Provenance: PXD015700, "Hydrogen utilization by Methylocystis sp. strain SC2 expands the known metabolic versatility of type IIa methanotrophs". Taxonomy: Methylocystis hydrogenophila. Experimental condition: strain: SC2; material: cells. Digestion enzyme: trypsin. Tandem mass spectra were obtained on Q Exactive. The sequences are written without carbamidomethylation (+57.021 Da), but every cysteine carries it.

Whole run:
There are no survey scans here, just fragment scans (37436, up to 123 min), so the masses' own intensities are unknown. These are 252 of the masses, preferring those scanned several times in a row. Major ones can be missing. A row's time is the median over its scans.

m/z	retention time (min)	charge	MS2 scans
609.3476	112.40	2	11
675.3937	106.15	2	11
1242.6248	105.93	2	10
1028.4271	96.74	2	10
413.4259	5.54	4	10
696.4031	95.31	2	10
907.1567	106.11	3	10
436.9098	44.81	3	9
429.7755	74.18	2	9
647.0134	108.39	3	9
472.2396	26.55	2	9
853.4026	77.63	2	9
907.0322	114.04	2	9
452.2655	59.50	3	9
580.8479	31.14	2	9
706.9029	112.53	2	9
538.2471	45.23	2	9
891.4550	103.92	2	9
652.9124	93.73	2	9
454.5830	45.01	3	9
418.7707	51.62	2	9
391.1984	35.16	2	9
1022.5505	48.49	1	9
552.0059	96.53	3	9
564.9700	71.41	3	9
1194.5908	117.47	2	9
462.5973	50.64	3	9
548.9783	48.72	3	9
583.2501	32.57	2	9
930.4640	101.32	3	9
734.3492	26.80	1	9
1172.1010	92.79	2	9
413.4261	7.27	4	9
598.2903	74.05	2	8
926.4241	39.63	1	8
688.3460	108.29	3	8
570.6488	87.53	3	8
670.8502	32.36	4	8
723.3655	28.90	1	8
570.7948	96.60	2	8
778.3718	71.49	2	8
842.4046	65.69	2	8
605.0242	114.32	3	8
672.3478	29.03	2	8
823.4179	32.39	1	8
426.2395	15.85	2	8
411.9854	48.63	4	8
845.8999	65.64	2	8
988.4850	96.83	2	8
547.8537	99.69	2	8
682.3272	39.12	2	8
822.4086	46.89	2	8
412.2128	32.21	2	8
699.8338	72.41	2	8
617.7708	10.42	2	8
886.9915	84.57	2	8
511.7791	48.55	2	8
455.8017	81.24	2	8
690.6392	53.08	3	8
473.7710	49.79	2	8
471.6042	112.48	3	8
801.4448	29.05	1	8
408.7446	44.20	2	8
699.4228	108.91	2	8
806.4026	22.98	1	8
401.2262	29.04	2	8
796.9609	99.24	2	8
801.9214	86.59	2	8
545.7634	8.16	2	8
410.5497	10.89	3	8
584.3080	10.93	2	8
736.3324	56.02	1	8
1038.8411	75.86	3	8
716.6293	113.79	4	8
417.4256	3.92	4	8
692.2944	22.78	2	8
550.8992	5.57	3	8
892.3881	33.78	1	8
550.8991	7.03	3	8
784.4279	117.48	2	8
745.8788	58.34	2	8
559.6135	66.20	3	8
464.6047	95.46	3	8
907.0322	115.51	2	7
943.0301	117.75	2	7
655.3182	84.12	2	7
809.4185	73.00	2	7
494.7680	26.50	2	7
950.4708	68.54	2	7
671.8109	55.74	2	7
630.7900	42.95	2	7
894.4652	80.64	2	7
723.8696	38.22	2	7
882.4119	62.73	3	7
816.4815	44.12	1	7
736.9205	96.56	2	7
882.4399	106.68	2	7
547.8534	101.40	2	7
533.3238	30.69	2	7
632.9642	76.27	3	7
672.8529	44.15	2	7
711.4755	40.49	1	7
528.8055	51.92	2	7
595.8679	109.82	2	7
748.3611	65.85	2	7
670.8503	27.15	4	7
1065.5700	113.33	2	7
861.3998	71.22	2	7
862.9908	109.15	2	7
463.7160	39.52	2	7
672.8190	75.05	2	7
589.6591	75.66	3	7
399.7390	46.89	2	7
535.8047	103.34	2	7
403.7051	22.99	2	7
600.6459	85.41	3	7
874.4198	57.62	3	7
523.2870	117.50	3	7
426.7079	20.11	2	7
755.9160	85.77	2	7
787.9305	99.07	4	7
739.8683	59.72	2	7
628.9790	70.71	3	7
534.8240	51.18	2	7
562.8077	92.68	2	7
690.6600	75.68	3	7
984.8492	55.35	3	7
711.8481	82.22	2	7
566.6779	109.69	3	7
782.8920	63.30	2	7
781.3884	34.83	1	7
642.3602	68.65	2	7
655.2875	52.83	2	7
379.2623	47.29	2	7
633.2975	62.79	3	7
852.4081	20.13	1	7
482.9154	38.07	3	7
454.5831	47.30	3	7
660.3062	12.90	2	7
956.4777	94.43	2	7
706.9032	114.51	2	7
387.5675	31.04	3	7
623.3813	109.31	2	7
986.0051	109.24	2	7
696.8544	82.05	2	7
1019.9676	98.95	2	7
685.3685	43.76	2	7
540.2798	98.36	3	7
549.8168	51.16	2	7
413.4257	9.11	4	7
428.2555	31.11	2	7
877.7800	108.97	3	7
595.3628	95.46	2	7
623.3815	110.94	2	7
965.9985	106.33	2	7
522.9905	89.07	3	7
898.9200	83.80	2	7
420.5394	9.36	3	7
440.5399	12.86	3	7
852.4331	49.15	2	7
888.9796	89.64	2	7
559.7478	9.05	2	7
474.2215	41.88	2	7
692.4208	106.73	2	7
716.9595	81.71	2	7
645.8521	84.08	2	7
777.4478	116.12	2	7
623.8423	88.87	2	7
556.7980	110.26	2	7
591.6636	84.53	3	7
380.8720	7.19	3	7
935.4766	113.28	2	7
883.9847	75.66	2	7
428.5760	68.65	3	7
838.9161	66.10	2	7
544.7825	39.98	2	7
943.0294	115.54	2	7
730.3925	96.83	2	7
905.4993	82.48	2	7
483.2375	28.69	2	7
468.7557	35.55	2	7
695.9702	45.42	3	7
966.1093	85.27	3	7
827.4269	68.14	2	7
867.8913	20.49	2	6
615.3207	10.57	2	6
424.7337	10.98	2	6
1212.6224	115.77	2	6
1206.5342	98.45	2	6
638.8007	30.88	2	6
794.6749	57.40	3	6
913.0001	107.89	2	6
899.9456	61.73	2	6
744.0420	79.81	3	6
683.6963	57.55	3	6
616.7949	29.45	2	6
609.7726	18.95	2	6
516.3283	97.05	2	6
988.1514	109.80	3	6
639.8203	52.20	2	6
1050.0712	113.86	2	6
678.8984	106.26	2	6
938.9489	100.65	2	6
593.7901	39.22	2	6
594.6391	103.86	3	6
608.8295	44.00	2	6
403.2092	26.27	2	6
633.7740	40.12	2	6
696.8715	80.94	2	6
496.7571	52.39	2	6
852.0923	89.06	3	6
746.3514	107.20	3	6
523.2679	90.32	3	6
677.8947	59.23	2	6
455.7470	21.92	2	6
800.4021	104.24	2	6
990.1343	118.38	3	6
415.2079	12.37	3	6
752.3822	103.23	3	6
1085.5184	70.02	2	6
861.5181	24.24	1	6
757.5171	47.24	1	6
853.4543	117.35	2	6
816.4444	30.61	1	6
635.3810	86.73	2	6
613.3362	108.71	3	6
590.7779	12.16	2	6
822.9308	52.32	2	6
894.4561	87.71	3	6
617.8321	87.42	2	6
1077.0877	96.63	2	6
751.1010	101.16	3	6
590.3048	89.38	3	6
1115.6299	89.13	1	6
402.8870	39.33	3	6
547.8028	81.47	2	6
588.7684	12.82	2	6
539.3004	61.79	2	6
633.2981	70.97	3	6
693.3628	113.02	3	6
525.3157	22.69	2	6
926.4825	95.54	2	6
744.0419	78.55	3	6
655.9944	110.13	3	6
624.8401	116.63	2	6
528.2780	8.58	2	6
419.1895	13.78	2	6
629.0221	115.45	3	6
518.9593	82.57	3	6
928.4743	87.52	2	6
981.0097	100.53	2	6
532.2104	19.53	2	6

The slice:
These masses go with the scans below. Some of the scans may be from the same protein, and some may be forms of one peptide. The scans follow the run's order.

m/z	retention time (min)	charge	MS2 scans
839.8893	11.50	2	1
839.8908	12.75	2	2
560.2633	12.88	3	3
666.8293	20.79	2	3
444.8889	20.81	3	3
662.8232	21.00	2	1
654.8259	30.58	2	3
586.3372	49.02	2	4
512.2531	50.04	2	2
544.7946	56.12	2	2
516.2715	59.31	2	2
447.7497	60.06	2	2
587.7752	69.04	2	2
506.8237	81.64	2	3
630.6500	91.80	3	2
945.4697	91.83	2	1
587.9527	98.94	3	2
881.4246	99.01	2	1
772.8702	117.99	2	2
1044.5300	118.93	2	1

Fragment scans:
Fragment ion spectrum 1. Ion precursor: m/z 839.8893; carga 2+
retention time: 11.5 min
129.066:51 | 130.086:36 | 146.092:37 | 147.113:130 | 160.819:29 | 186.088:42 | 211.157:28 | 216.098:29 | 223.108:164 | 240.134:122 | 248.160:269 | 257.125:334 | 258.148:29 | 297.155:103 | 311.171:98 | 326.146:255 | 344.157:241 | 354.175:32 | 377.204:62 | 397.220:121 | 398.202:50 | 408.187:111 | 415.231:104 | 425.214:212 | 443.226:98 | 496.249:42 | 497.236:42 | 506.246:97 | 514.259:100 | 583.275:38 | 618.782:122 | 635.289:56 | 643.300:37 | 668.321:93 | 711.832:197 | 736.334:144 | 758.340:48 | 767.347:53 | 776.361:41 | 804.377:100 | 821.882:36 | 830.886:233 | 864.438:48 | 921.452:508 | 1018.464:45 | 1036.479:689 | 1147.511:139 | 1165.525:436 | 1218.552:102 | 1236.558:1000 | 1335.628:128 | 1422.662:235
Peak identities:
- y1, 147.113
- y2, 248.160
- y3, 377.204
- y4, 506.246
- y5, 635.289
- y6, 736.334
- y7, 864.438
- y8, 921.452
- y9, 1036.479
- y10, 1165.525
- y11, 1236.558
- y11^2, 618.782
- y12, 1335.628
- y12^2, 668.321
- y13, 1422.662
- y13^2, 711.832
- y15^2, 804.377
- b2, 129.066
- b3, 257.125
- b4, 344.157
- b5, 443.226
- b6, 514.259
- b7, 643.300
- b8, 758.340
- y1-17, 130.086
- y9-18, 1018.464
- y10-18, 1147.511
- y11-18, 1218.552
- y14-17^2, 767.347
- b4-18, 326.146
- b5-18, 425.214
- b6-18, 496.249
- b6-17, 497.236
- a5, 415.231
- parent-18^2, 830.886
- int. GQ, 186.088
- int. QS, 216.098
Peptide matches:
1) AGQSVAEDGKTEEETK [0.99]

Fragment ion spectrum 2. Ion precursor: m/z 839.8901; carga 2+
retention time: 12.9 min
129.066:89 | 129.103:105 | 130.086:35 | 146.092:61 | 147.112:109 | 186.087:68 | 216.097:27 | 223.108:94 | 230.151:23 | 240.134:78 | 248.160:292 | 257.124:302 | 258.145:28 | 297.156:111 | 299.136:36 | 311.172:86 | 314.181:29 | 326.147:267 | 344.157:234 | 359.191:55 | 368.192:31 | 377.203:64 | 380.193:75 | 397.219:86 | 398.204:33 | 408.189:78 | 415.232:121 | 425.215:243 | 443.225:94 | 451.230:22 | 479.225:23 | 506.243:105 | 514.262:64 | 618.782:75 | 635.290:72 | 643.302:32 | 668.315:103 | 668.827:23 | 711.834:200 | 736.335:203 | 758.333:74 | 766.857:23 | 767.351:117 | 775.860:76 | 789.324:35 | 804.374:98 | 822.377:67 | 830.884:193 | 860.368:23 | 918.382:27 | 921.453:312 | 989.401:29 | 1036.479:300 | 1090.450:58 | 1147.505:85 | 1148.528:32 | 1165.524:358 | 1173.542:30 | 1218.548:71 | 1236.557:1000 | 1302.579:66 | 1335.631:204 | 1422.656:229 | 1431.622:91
The same precursor as scan 1. Shared peaks include that scan's y10, y11, y11^2, y12, y12^2, y13, y13^2 and y15^2.
Peak identities:
- y1, 147.112
- y2, 248.160
- y3, 377.203
- y4, 506.243
- y5, 635.290
- y6, 736.335
- y8, 921.453
- y9, 1036.479
- y10, 1165.524
- y11, 1236.557
- y11^2, 618.782
- y12, 1335.631
- y12^2, 668.315
- y13, 1422.656
- y13^2, 711.834
- y14^2, 775.860
- y15^2, 804.374
- b2, 129.066
- b3, 257.124
- b4, 344.157
- b5, 443.225
- b6, 514.262
- b7, 643.302
- b8, 758.333
- b12, 1173.542
- b13, 1302.579
- b14, 1431.622
- y1-18, 129.103
- y1-17, 130.086
- y2-18, 230.151
- y3-18, 359.191
- y10-18, 1147.505
- y11-18, 1218.548
- y14-18^2, 766.857
- y14-17^2, 767.351
- b4-18, 326.147
- b5-18, 425.215
- a5, 415.232
- parent-18^2, 830.884
- int. GQ, 186.087
- int. QS, 216.097
- int. SVA-18, 240.134
- int. SVA, 258.145
Peptide matches:
1) AGQSVAEDGKTEEETK [0.99]

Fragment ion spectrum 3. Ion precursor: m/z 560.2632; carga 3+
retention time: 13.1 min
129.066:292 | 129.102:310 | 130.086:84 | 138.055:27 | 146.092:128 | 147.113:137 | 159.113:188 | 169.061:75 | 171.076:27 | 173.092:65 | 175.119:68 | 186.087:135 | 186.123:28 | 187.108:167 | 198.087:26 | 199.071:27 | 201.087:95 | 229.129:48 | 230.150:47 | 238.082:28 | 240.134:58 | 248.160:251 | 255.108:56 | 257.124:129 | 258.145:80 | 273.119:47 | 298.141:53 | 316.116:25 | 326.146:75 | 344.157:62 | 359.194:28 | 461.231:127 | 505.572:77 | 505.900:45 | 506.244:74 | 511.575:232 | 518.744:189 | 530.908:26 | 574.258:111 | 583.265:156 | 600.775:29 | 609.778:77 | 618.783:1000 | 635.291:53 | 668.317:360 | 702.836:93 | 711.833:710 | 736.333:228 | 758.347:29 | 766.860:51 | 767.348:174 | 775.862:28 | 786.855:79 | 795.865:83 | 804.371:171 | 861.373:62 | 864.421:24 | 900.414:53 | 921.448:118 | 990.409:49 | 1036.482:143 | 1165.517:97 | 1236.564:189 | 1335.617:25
Same neutral mass as scan 2, in a different charge state and at about the same time. The peaks in common include that scan's y10, y11, y11^2, y12, y12^2, y13^2, y14^2 and y15^2.
Peak identities:
- y1, 147.113
- y2, 248.160
- y4, 506.244
- y5, 635.291
- y6, 736.333
- y7, 864.421
- y8, 921.448
- y8^2, 461.231
- y9, 1036.482
- y9^2, 518.744
- y10, 1165.517
- y10^2, 583.265
- y11, 1236.564
- y11^2, 618.783
- y12, 1335.617
- y12^2, 668.317
- y13^2, 711.833
- y14^2, 775.862
- y15^2, 804.371
- b2, 129.066
- b3, 257.124
- b4, 344.157
- y1-18, 129.102
- y1-17, 130.086
- y2-18, 230.150
- y3-18, 359.194
- y10-18^2, 574.258
- y11-18^2, 609.778
- y13-18^2, 702.836
- y14-18^2, 766.860
- y14-17^2, 767.348
- y15-17^2, 795.865
- b4-18, 326.146
- a3, 229.129
- int. SV-28, 159.113
- int. AE-28, 173.092
- int. GQ, 186.087
- int. GK, 186.123
- int. SV, 187.108
- int. AE, 201.087
- int. SVA-18, 240.134
- int. GQS-18, 255.108
- int. SVA, 258.145
- int. GQS, 273.119
- int. AED, 316.116
Peptide matches:
1) AGQSVAEDGKTEEETK [0.99]

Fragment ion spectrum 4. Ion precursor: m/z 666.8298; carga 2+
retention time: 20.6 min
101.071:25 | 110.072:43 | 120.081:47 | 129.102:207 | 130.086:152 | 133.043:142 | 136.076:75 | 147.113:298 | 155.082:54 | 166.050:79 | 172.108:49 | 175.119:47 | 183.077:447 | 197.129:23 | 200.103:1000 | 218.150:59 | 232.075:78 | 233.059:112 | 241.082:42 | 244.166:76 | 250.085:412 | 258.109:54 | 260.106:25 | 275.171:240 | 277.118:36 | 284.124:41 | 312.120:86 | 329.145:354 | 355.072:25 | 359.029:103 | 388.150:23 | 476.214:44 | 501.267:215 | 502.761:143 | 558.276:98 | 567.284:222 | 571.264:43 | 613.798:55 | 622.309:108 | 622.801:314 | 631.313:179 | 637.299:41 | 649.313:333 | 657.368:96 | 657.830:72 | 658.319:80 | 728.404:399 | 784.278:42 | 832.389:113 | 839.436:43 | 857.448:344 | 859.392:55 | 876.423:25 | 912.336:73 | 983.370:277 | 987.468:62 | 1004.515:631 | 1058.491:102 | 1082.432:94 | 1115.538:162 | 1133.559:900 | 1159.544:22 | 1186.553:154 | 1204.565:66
Peak identities:
- y1, 147.113
- y2, 218.150
- y3, 275.171
- y5, 501.267
- y6, 657.368
- y7, 728.404
- y8, 857.448
- y9, 1004.515
- y9^2, 502.761
- y10, 1133.559
- y10^2, 567.284
- y11^2, 631.313
- b2, 200.103
- b3, 329.145
- b4, 476.214
- b7, 832.389
- b9, 1058.491
- b11, 1186.553
- y1-18, 129.102
- y1-17, 130.086
- y8-18, 839.436
- y10-18, 1115.538
- y10-18^2, 558.276
- y11-18^2, 622.309
- y11-17^2, 622.801
- b2-17, 183.077
- b3-17, 312.120
- a2, 172.108
- parent-18^2, 657.830
- parent-17^2, 658.319
- int. QE, 258.109
- int. EF, 277.118
- int. PEG, 284.124
- Imm-Q, 101.071
- Imm-F, 120.081
Peptide matches:
1) AQEFEARPEGAK [0.99]

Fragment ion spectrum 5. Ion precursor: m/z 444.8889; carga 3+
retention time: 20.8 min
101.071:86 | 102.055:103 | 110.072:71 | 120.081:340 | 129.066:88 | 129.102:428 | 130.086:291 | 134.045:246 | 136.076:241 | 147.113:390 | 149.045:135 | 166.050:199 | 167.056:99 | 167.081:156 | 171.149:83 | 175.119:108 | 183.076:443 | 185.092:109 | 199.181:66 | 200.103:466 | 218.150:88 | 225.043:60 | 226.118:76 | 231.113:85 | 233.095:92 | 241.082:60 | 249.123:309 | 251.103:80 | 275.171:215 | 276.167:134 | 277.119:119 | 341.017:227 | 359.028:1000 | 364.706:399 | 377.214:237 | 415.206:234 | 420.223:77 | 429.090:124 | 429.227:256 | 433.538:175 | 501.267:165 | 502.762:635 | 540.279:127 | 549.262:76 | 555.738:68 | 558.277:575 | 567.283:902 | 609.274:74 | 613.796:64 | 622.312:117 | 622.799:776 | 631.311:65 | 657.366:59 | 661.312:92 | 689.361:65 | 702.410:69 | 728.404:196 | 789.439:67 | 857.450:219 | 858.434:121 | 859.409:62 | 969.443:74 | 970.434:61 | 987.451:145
Same neutral mass as scan 4, at another charge and at about the same time. Recurring here: scan 4's y3, y5, y6, y7, y8, y9^2, y10^2 and y11^2.
Peak identities:
- y1, 147.113
- y2, 218.150
- y3, 275.171
- y5, 501.267
- y6, 657.366
- y7, 728.404
- y7^2, 364.706
- y8, 857.450
- y8^2, 429.227
- y9^2, 502.762
- y10^2, 567.283
- y11^2, 631.311
- b2, 200.103
- y1-18, 129.102
- y1-17, 130.086
- y8-18^2, 420.223
- y10-18^2, 558.277
- y11-18^2, 622.312
- y11-17^2, 622.799
- b2-17, 183.076
- int. GA, 129.066
- int. EF-28, 249.123
- int. EF, 277.119
- Imm-Q, 101.071
- Imm-E, 102.055
- Imm-F, 120.081
Peptide matches:
1) AQEFEARPEGAK [0.99]

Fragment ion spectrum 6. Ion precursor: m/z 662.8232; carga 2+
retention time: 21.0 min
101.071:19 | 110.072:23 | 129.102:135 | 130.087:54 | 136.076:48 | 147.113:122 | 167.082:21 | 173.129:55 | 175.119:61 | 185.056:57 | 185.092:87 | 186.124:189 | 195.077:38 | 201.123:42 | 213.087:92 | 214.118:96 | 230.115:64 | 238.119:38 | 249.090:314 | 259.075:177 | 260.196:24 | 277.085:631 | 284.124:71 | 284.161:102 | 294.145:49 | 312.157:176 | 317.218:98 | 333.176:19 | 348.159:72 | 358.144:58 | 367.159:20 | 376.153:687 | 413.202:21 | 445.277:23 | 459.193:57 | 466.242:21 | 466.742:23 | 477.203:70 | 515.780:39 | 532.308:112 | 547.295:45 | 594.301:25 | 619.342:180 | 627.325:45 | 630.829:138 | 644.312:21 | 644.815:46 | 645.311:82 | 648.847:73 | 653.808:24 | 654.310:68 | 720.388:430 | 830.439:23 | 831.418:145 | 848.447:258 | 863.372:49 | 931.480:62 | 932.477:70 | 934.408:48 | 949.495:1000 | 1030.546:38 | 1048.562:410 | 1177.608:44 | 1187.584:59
Peak identities:
- y1, 147.113
- y2, 260.196
- y3, 317.218
- y4, 445.277
- y5, 532.308
- y6, 619.342
- y7, 720.388
- y8, 848.447
- y9, 949.495
- y10, 1048.562
- y11, 1177.608
- b2, 277.085
- b3, 376.153
- b4, 477.203
- y1-18, 129.102
- y1-17, 130.087
- y8-18, 830.439
- y8-17, 831.418
- y9-18, 931.480
- y9-18^2, 466.242
- y9-17^2, 466.742
- y10-18, 1030.546
- y10-18^2, 515.780
- b2-64, 213.087
- b2-18, 259.075
- b3-64, 312.157
- b3-18, 358.144
- b4-64, 413.202
- b4-18, 459.193
- a2, 249.090
- a3, 348.159
- parent-64^2, 630.829
- parent-17^2, 654.310
- int. VT-28, 173.129
- int. VT, 201.123
- int. TQ, 230.115
- Imm-Q, 101.071
- y9-18 M+1, 932.477
Peptide matches:
1) M(ox)Q(deam)VTQTSSQGLK [0.99]

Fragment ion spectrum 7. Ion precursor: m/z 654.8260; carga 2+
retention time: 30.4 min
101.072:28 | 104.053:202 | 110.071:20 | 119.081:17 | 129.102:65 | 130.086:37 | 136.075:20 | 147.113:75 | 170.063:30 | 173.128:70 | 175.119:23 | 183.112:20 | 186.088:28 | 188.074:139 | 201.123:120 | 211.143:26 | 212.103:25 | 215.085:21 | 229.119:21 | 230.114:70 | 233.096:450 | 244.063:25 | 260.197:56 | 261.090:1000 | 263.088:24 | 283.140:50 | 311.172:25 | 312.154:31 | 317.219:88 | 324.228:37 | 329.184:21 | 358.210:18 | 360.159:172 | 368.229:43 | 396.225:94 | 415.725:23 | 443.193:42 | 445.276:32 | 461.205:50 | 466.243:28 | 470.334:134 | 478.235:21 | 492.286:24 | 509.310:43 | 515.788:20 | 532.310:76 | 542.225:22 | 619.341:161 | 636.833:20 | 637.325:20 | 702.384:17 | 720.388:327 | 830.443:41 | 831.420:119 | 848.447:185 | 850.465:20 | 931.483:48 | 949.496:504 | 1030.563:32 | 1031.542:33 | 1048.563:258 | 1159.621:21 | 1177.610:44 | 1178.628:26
Relative to scan 6, this peptide measures about 15.99 Da lighter. The peaks in common include scan 6's y4, y5, y6, y7, y8, y9, y10 and y11. Moved by the same mass: that scan's b2 to 261.090, b3 to 360.159, b4 to 461.205.
Peak identities:
- y1, 147.113
- y2, 260.197
- y3, 317.219
- y4, 445.276
- y5, 532.310
- y6, 619.341
- y7, 720.388
- y8, 848.447
- y9, 949.496
- y10, 1048.563
- y11, 1177.610
- b2, 261.090
- b3, 360.159
- b4, 461.205
- y1-18, 129.102
- y1-17, 130.086
- y7-18, 702.384
- y8-18, 830.443
- y8-17, 831.420
- y8-18^2, 415.725
- y9-18, 931.483
- y9-18^2, 466.243
- y10-17, 1031.542
- b2-17, 244.063
- b4-18, 443.193
- a2, 233.096
- int. VT-28, 173.128
- int. VT-18, 183.112
- int. QG, 186.088
- int. VT, 201.123
- int. TQ-18, 212.103
- int. Q(deam)V, 229.119
- int. TQ, 230.114
- int. VTQ-18, 311.172
- int. VTQ, 329.184
- Imm-Q, 101.072
- Imm-M, 104.053
Peptide matches:
1) MQ(deam)VTQTSSQGLK [0.99]

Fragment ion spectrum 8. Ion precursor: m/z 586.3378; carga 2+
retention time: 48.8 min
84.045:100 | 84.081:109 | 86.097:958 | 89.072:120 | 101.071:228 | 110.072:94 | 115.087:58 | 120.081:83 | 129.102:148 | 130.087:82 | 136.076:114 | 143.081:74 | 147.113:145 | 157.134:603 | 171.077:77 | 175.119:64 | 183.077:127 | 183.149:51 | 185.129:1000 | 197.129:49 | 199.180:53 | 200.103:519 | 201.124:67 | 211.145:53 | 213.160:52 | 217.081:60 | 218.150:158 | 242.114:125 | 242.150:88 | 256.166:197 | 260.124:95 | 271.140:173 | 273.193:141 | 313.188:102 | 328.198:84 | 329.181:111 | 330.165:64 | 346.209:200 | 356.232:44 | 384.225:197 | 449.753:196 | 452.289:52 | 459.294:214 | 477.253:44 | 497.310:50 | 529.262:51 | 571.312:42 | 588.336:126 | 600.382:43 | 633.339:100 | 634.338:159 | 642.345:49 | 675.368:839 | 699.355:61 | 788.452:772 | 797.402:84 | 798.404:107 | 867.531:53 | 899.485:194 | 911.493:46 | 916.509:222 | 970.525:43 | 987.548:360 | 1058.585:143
Peak identities:
- y1, 147.113
- y2, 218.150
- y3, 346.209
- y4, 459.294
- y5, 588.336
- y6, 675.368
- y7, 788.452
- y8, 916.509
- y9, 987.548
- y10, 1058.585
- b2, 185.129
- b3, 256.166
- b4, 384.225
- b5, 497.310
- y1-18, 129.102
- y1-17, 130.087
- y2-17, 201.124
- y3-18, 328.198
- y3-17, 329.181
- y5-17, 571.312
- y8-17, 899.485
- y8-18^2, 449.753
- y9-17, 970.525
- a2, 157.134
- a4, 356.232
- int. AA-28, 115.087
- int. AA, 143.081
- int. AQ, 200.103
- int. SE, 217.081
- int. QL, 242.150
- int. AAQ, 271.140
- int. AQL, 313.188
- int. LSE, 330.165
- Imm-E-18, 84.045
- Imm-K-17, 84.081
- Imm-L/I, 86.097
- Imm-Q, 101.071
Peptide matches:
1) LAAQLSEIQAK [0.99]

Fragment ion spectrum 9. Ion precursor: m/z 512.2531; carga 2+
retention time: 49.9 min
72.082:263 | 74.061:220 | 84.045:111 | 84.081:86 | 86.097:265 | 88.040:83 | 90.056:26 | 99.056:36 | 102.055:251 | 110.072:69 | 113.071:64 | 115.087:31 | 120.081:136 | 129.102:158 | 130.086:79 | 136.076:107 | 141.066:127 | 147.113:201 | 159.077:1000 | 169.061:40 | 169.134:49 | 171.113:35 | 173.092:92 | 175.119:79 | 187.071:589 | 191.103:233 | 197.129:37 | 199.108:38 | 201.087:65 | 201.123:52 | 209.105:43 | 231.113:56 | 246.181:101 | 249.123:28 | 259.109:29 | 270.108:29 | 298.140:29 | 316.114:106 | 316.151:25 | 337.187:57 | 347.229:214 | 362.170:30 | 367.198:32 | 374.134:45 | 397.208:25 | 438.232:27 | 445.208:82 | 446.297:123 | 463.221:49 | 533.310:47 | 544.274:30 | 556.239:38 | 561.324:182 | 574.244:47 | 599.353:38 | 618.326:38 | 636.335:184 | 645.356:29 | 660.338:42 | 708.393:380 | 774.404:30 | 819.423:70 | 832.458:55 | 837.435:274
Peak identities:
- y1, 147.113
- y2, 246.181
- y3, 347.229
- y4, 446.297
- y5, 561.324
- y6, 708.393
- y7, 837.435
- b2, 187.071
- b3, 316.114
- y1-18, 129.102
- y1-17, 130.086
- y7-18, 819.423
- b2-18, 169.061
- a1, 88.040
- a2, 159.077
- int. AE-28, 173.092
- int. AE, 201.087
- int. VT, 201.123
- int. DVT-18, 298.140
- int. DVT, 316.151
- int. FDV, 362.170
- int. FDVT, 463.221
- Imm-V, 72.082
- Imm-T, 74.061
- Imm-E-18, 84.045
- Imm-K-17, 84.081
- Imm-E, 102.055
- Imm-F, 120.081
Peptide matches:
1) DAEFDVTVK [0.99]

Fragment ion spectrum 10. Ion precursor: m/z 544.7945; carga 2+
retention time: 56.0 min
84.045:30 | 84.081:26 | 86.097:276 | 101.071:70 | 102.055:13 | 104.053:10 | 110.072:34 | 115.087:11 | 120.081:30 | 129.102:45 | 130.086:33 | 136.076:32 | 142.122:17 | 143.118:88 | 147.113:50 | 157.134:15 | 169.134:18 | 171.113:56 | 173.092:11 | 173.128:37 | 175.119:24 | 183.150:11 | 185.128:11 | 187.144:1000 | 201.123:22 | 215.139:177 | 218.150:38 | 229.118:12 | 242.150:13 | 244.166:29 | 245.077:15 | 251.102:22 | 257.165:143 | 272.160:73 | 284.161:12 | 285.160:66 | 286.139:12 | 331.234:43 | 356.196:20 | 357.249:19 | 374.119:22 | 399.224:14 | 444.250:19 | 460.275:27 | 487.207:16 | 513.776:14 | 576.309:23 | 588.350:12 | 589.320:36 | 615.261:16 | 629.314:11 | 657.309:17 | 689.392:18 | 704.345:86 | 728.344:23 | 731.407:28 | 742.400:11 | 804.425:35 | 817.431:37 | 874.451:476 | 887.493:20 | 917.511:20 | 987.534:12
Peak identities:
- y1, 147.113
- y2, 218.150
- y3, 331.234
- y4, 460.275
- y5, 589.320
- y6, 704.345
- y7, 817.431
- y8, 874.451
- y9, 987.534
- b2, 215.139
- b3, 272.160
- b6, 629.314
- y1-18, 129.102
- y1-17, 130.086
- y2-17, 201.123
- a2, 187.144
- a3, 244.166
- int. LG-28, 143.118
- int. LA-28, 157.134
- int. LG, 171.113
- int. LA, 185.128
- int. LD, 229.118
- int. DE, 245.077
- int. GLD, 286.139
- int. DEE, 374.119
- int. LGLD, 399.224
- int. LDEE, 487.207
- Imm-E-18, 84.045
- Imm-K-17, 84.081
- Imm-L/I, 86.097
- Imm-E, 102.055
Peptide matches:
1) TLGLDEELAK [0.99]

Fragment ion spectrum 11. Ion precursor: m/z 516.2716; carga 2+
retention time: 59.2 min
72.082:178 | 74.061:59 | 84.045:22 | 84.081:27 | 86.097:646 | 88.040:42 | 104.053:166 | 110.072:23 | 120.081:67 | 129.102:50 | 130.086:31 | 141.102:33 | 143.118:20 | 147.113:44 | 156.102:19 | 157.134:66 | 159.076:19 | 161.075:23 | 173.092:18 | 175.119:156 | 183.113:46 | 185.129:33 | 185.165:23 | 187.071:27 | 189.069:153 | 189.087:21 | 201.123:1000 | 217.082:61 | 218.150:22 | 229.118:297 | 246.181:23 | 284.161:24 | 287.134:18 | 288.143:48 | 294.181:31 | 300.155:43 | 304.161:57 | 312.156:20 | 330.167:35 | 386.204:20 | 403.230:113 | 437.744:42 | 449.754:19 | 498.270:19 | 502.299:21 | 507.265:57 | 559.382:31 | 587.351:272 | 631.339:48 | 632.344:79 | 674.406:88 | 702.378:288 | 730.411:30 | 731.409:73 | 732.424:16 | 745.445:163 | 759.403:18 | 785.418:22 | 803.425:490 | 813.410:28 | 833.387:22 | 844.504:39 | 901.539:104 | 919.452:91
Peak identities:
- y1, 175.119
- y2, 304.161
- y3, 403.230
- y5, 587.351
- y5^2, 294.181
- y6, 702.378
- y7, 803.425
- b2, 229.118
- b3, 330.167
- y2-17, 287.134
- y3-17, 386.204
- y7-18, 785.418
- y8-18^2, 449.754
- b3-18, 312.156
- a1, 88.040
- a2, 201.123
- parent-18^2, 507.265
- int. AL-28, 157.134
- int. DA-28, 159.076
- int. AL, 185.129
- int. DA, 187.071
- int. TD-28, 189.087
- int. TD, 217.082
- int. DAL, 300.155
- Imm-V, 72.082
- Imm-T, 74.061
- Imm-E-18, 84.045
- Imm-L/I, 86.097
Peptide matches:
1) DLTDALVER [0.90]

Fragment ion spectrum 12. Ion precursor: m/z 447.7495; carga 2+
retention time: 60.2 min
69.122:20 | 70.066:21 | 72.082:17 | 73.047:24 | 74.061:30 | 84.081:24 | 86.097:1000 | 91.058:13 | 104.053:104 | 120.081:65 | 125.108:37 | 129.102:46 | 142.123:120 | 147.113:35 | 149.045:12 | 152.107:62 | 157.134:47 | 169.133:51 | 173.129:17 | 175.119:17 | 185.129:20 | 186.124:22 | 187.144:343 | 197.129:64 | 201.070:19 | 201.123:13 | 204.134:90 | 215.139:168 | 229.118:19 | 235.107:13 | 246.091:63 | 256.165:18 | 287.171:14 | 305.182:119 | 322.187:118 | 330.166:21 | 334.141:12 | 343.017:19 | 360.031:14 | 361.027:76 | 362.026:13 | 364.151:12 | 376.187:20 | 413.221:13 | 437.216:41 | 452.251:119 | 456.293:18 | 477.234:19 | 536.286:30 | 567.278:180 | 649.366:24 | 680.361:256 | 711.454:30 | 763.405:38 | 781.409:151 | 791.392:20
Peak identities:
- y1, 147.113
- y2, 204.134
- y3, 305.182
- y4, 452.251
- y5, 567.278
- y6, 680.361
- y7, 781.409
- b2, 215.139
- y1-18, 129.102
- y2-18, 186.124
- y3-18, 287.171
- y7-18, 763.405
- b2-18, 197.129
- a2, 187.144
- int. ID-28, 201.123
- int. ID, 229.118
- int. TID, 330.166
- int. DFT, 364.151
- int. IDF, 376.187
- int. TIDF, 477.234
- Imm-T, 74.061
- Imm-K-17, 84.081
- Imm-L/I, 86.097
- Imm-F, 120.081
Peptide matches:
1) LTIDFTGK [0.99]

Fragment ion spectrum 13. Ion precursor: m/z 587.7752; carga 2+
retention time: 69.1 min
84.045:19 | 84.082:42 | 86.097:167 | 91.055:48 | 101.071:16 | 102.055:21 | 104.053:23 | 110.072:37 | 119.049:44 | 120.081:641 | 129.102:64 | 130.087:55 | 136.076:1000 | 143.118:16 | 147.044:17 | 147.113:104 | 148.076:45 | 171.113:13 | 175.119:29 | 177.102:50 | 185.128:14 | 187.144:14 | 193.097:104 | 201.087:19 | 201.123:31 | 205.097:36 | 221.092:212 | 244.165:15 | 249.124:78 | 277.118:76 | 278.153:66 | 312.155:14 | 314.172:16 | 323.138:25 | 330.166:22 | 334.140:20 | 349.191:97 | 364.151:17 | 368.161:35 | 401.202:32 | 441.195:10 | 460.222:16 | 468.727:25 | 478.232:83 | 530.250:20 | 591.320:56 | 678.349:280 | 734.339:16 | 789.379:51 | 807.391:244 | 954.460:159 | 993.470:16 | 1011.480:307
Peak identities:
- y1, 147.113
- y2, 278.153
- y3, 349.191
- y4, 478.232
- y5, 591.320
- y6, 678.349
- y7, 807.391
- y8, 954.460
- y9, 1011.480
- b2, 221.092
- b3, 368.161
- y1-18, 129.102
- y1-17, 130.087
- y4-18, 460.222
- y7-18, 789.379
- y8-18^2, 468.727
- y9-18, 993.470
- a2, 193.097
- int. GF-28, 177.102
- int. EA, 201.087
- int. SL, 201.123
- int. GF, 205.097
- int. FE-28, 249.124
- int. FE, 277.118
- int. ESL-18, 312.155
- int. LEA, 314.172
- int. ESL, 330.166
- int. GFE, 334.140
- int. FES, 364.151
- int. SLEA, 401.202
- Imm-E-18, 84.045
- Imm-K-17, 84.082
- Imm-L/I, 86.097
- Imm-E, 102.055
- Imm-M, 104.053
- Imm-F, 120.081
- Imm-Y, 136.076
Peptide matches:
1) YGFESLEAMK [0.99]

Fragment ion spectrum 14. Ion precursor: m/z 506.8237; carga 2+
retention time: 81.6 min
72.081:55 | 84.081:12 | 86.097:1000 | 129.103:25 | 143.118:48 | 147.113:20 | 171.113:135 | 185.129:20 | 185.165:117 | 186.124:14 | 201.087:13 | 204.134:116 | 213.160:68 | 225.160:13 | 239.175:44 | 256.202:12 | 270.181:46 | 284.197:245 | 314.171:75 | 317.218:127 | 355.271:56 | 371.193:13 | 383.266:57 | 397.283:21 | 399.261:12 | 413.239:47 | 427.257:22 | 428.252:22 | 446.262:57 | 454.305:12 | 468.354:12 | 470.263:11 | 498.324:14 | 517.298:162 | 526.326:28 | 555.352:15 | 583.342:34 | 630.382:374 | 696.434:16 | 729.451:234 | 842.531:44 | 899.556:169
Peak identities:
- y1, 147.113
- y2, 204.134
- y3, 317.218
- y4, 446.262
- y5, 517.298
- y6, 630.382
- y7, 729.451
- y8, 842.531
- y9, 899.556
- b2, 171.113
- b3, 284.197
- b4, 383.266
- b7, 696.434
- y1-18, 129.103
- y2-18, 186.124
- y4-18, 428.252
- a2, 143.118
- a3, 256.202
- a4, 355.271
- int. LA, 185.129
- int. LV-28, 185.165
- int. AE, 201.087
- int. LV, 213.160
- int. GLV, 270.181
- int. LAE, 314.171
- int. AEIG, 371.193
- int. LVLA, 397.283
- int. VLAE, 413.239
- int. LAEI, 427.257
- Imm-V, 72.081
- Imm-K-17, 84.081
- Imm-L/I, 86.097
Peptide matches:
1) LGLVLAEIGK [0.99]

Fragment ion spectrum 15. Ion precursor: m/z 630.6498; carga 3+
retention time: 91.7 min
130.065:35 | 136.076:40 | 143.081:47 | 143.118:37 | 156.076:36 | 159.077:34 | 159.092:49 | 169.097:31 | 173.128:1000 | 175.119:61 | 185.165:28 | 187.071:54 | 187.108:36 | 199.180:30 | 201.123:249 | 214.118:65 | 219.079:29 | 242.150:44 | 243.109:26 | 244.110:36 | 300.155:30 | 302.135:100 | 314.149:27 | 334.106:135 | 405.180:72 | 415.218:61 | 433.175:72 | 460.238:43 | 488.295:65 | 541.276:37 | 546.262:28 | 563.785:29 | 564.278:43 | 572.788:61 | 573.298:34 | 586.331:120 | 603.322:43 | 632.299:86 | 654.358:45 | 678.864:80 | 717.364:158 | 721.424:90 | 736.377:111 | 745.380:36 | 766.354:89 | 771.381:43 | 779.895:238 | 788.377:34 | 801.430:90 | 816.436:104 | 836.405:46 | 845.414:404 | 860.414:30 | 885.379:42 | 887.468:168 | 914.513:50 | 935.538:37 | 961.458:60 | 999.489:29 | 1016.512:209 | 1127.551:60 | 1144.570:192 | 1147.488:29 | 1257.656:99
Peak identities:
- y4, 488.295
- y5, 603.322
- y6, 717.364
- y7, 816.436
- y8, 887.468
- y9, 1016.512
- y10, 1144.570
- y10^2, 572.788
- y11, 1257.656
- y12^2, 678.864
- y13^2, 736.377
- y14^2, 779.895
- y15^2, 845.414
- b2, 201.123
- y9-17, 999.489
- y10-17, 1127.551
- y10-18^2, 563.785
- y10-17^2, 564.278
- y14-17^2, 771.381
- y15-18^2, 836.405
- a2, 173.128
- int. DA-28, 159.077
- int. DA, 187.071
- int. VN, 214.118
- int. MS, 219.079
- int. LQ, 242.150
- int. EAV, 300.155
- int. SDV, 302.135
- int. MSD, 334.106
- int. SDVL, 415.218
- int. MSDV, 433.175
Peptide matches:
1) SIMSDVLQEAVNDANRK [0.99]

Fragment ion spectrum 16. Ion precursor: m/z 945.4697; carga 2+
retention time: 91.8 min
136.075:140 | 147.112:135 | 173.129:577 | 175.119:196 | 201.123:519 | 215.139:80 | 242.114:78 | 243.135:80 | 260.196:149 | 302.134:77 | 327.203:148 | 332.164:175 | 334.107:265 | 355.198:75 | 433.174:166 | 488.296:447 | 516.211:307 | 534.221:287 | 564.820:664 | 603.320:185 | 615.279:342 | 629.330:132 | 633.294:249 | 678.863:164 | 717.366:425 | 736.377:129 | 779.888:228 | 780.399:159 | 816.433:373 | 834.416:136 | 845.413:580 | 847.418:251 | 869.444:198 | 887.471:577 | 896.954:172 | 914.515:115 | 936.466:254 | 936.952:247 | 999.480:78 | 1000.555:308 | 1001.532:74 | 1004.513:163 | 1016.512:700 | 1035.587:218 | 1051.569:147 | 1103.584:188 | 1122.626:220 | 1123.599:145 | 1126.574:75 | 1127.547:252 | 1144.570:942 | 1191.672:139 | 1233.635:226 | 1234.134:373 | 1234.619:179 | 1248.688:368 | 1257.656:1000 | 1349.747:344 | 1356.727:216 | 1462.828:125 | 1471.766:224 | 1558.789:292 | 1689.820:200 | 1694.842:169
Same neutral mass as scan 15, at another charge and at about the same time. Shared peaks include scan 15's y8, y9, y10, y11, y12^2, y13^2, y14^2 and y15^2.
Peak identities:
- y1, 147.112
- y4, 488.296
- y5, 603.320
- y6, 717.366
- y7, 816.433
- y8, 887.471
- y9, 1016.512
- y10, 1144.570
- y11, 1257.656
- y11^2, 629.330
- y12, 1356.727
- y12^2, 678.863
- y13, 1471.766
- y13^2, 736.377
- y14, 1558.789
- y14^2, 779.888
- y15, 1689.820
- y15^2, 845.413
- b2, 201.123
- b3, 332.164
- b5, 534.221
- b6, 633.294
- y9-17, 999.480
- y10-18, 1126.574
- y10-17, 1127.547
- b5-18, 516.211
- b6-18, 615.279
- a2, 173.129
- parent-18^2, 936.466
- parent-17^2, 936.952
- int. SDV, 302.134
- int. MSD, 334.107
- int. MSDV, 433.174
Peptide matches:
1) SIMSDVLQEAVNDANRK [0.99]

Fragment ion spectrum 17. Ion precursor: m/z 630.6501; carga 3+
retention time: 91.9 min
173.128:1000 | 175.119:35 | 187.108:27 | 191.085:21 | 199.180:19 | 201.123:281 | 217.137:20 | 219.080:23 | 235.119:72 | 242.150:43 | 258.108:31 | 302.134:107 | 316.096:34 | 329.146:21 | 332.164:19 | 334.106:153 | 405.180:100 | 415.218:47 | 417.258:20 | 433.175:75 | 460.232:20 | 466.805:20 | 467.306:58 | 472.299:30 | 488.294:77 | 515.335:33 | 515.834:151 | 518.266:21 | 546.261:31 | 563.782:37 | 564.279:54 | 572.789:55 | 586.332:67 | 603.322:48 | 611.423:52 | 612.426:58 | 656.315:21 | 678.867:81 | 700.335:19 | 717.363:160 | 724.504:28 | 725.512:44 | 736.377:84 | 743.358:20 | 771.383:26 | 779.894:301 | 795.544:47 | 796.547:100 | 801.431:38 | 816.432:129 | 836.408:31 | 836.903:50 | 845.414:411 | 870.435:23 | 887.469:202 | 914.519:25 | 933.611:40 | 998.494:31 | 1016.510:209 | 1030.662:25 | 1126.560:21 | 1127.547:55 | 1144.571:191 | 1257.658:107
Same precursor as scan 15 and at about the same time. Shared peaks include that scan's y9, y10, y10^2, y11, y12^2, y13^2, y14^2 and y15^2.
Peak identities:
- y3, 417.258
- y4, 488.294
- y5, 603.322
- y6, 717.363
- y7, 816.432
- y8, 887.469
- y9, 1016.510
- y10, 1144.571
- y10^2, 572.789
- y11, 1257.658
- y12^2, 678.867
- y13^2, 736.377
- y14^2, 779.894
- y15^2, 845.414
- b2, 201.123
- b3, 332.164
- y6-17, 700.335
- y8-17, 870.435
- y9-18, 998.494
- y10-18, 1126.560
- y10-17, 1127.547
- y10-18^2, 563.782
- y10-17^2, 564.279
- y14-17^2, 771.383
- y15-18^2, 836.408
- y15-17^2, 836.903
- a2, 173.128
- int. MS-28, 191.085
- int. MS, 219.080
- int. LQ, 242.150
- int. QE, 258.108
- int. SDV, 302.134
- int. MSD-18, 316.096
- int. QEA, 329.146
- int. MSD, 334.106
- int. SDVL, 415.218
- int. MSDV, 433.175
Peptide matches:
1) SIMSDVLQEAVNDANRK [0.99]

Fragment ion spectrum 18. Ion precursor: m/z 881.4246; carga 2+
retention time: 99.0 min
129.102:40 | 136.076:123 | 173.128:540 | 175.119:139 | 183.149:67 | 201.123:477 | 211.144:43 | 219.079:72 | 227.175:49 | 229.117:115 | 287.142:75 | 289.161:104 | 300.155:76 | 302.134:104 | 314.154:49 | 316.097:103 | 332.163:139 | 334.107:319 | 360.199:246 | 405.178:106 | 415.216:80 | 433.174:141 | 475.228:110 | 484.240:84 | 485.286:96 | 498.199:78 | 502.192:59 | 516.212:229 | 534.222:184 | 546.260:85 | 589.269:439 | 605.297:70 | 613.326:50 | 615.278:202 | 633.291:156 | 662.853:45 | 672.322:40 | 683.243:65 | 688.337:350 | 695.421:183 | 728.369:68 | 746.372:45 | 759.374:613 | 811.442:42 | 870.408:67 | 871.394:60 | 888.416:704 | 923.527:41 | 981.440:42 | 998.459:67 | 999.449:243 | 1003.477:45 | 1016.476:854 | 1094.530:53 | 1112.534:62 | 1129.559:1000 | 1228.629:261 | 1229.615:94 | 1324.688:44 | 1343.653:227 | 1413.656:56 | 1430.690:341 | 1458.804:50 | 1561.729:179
Relative to scan 16, the neutral mass is about 128.09 Da lighter. Recurring here: scan 16's b2, b3, b5 and b6. Shifted by that mass: scan 16's y4 to 360.199 (y3 here), y5 to 475.228 (y4 here), y6 to 589.269 (y5 here), y7 to 688.337 (y6 here), y8 to 759.374 (y7 here).
Peak identities:
- y1, 175.119
- y2, 289.161
- y3, 360.199
- y4, 475.228
- y5, 589.269
- y6, 688.337
- y7, 759.374
- y8, 888.416
- y9, 1016.476
- y10, 1129.559
- y11, 1228.629
- y12, 1343.653
- y13, 1430.690
- y14, 1561.729
- b2, 201.123
- b3, 332.163
- b5, 534.222
- b6, 633.291
- b7, 746.372
- b9, 1003.477
- y8-18, 870.408
- y8-17, 871.394
- y9-18, 998.459
- y9-17, 999.449
- y10-17, 1112.534
- y13-17, 1413.656
- b3-18, 314.154
- b5-18, 516.212
- b6-18, 615.278
- b7-18, 728.369
- a2, 173.128
- a6, 605.297
- int. MS, 219.079
- int. EAV, 300.155
- int. SDV, 302.134
- int. MSD-18, 316.097
- int. MSD, 334.107
- int. SDVL, 415.216
- int. MSDV, 433.174
Peptide matches:
1) SIMSDVLQEAVNDANR [0.99]

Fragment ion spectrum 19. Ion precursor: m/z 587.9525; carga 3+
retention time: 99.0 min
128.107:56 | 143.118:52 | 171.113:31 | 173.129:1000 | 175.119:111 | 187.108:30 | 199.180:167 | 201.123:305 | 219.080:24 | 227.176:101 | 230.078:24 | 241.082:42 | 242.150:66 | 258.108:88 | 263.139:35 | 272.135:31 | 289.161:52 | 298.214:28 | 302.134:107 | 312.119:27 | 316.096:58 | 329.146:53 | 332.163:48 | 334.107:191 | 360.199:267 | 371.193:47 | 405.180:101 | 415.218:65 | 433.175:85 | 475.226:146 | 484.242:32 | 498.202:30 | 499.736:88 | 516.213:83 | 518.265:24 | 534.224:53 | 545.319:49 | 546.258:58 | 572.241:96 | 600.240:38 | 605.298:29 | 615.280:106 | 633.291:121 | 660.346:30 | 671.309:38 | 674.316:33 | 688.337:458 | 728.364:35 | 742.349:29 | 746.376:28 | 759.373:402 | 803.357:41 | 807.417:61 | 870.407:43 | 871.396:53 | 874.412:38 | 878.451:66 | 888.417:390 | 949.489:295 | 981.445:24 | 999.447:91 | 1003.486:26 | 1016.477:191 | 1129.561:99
Same neutral mass as scan 18, at another charge and at about the same time. Shared peaks include that scan's y2, y3, y4, y6, y7, y8, y9 and y10.
Peak identities:
- y1, 175.119
- y2, 289.161
- y3, 360.199
- y4, 475.226
- y6, 688.337
- y7, 759.373
- y8, 888.417
- y9, 1016.477
- y10, 1129.561
- b2, 201.123
- b3, 332.163
- b5, 534.224
- b6, 633.291
- b7, 746.376
- y2-17, 272.135
- y5-17, 572.241
- y6-17, 671.309
- y7-17, 742.349
- y8-18, 870.407
- y8-17, 871.396
- y9-17, 999.447
- y9-18^2, 499.736
- b5-18, 516.213
- b6-18, 615.280
- b7-18, 728.364
- a2, 173.129
- a6, 605.298
- int. AV-28, 143.118
- int. AV, 171.113
- int. MS, 219.080
- int. ND, 230.078
- int. LQ, 242.150
- int. QE, 258.108
- int. SDV, 302.134
- int. MSD-18, 316.096
- int. QEA, 329.146
- int. MSD, 334.107
- int. LQE, 371.193
- int. SDVL, 415.218
- int. MSDV, 433.175
Peptide matches:
1) SIMSDVLQEAVNDANR [0.99]

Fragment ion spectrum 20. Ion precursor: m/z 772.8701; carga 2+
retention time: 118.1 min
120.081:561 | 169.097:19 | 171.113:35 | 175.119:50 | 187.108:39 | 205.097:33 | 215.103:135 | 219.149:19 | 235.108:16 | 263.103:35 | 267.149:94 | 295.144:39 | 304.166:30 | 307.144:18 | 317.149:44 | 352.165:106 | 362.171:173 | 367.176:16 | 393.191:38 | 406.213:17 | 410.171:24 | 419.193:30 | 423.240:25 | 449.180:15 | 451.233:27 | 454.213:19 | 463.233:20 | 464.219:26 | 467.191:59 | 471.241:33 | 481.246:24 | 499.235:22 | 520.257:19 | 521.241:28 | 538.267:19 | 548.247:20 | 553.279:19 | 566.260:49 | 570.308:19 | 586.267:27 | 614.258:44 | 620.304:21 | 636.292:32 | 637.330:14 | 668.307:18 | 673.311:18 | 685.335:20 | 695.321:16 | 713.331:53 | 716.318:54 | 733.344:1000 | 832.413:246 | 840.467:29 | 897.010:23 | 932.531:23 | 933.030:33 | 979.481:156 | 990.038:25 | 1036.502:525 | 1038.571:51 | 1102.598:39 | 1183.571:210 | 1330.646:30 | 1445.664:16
Peak identities: none
Peptide matches: unassigned

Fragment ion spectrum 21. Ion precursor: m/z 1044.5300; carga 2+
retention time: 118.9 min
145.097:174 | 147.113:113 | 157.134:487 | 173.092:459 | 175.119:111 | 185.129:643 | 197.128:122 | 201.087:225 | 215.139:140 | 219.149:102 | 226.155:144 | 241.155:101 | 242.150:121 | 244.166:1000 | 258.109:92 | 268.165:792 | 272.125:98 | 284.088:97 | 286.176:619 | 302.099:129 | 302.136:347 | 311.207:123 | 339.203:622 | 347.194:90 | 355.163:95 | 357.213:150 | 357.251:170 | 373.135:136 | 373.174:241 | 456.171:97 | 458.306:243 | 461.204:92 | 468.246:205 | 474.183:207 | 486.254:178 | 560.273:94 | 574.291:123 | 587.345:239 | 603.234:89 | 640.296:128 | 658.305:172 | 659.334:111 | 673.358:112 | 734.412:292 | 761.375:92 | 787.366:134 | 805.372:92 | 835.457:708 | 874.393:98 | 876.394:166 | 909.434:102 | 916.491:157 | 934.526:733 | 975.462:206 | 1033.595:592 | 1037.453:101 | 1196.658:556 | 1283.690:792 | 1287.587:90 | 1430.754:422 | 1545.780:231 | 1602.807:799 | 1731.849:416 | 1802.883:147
Peak identities:
- y1, 147.113
- y2, 244.166
- y3, 357.251
- y5, 587.345
- y6, 734.412
- y7, 835.457
- y8, 934.526
- y9, 1033.595
- y10, 1196.658
- y11, 1283.690
- y12, 1430.754
- y13, 1545.780
- y14, 1602.807
- y15, 1731.849
- y16, 1802.883
- b2, 185.129
- b3, 286.176
- b4, 357.213
- b5, 486.254
- b7, 658.305
- b8, 805.372
- y2-18, 226.155
- b3-18, 268.165
- b4-18, 339.203
- b5-18, 468.246
- b7-18, 640.296
- b8-18, 787.366
- b9-18, 874.393
- b10-18, 1037.453
- a2, 157.134
- int. TA-28, 145.097
- int. TA, 173.092
- int. LT-18, 197.128
- int. AE, 201.087
- int. LT, 215.139
- int. AEG, 258.109
- int. EGD-18, 284.088
- int. EGD, 302.099
- int. TAE, 302.136
- int. AEGD, 373.135
Peptide matches:
1) ALTAEGDFSYVVTFETLPK [0.99]

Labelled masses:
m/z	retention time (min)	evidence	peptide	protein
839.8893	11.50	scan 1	AGQSVAEDGKTEEETK	tig
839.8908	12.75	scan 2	AGQSVAEDGKTEEETK	tig
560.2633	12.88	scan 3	AGQSVAEDGKTEEETK	tig
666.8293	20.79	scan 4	AQEFEARPEGAK	a variant or close relative of tig
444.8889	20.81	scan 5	AQEFEARPEGAK	a variant or close relative of tig
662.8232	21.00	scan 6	M(ox)Q(deam)VTQTSSQGLK	tig
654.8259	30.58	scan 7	MQ(deam)VTQTSSQGLK	tig
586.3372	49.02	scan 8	LAAQLSEIQAK	tig
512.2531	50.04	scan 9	DAEFDVTVK	tig
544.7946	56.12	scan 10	TLGLDEELAK	a variant or close relative of tig
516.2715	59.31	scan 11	DLTDALVER	tig
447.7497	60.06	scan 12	LTIDFTGK	tig
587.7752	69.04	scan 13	YGFESLEAMK	tig
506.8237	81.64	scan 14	LGLVLAEIGK	tig
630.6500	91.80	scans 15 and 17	SIMSDVLQEAVNDANRK	tig
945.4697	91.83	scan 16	SIMSDVLQEAVNDANRK	tig
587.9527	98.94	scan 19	SIMSDVLQEAVNDANR	tig
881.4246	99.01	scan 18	SIMSDVLQEAVNDANR	tig
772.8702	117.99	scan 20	unknown	-
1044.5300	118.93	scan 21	ALTAEGDFSYVVTFETLPK	tig

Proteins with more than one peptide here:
- Scans 1, 2, 3, 4, 5, 6, 7, 8, 9, 10, 11, 12, 13, 14, 15, 16, 17, 18, 19 and 21: 13 peptides of Trigger factor (tig, A0ABX6EFC3, Methylocystis rosea) or of its close relatives.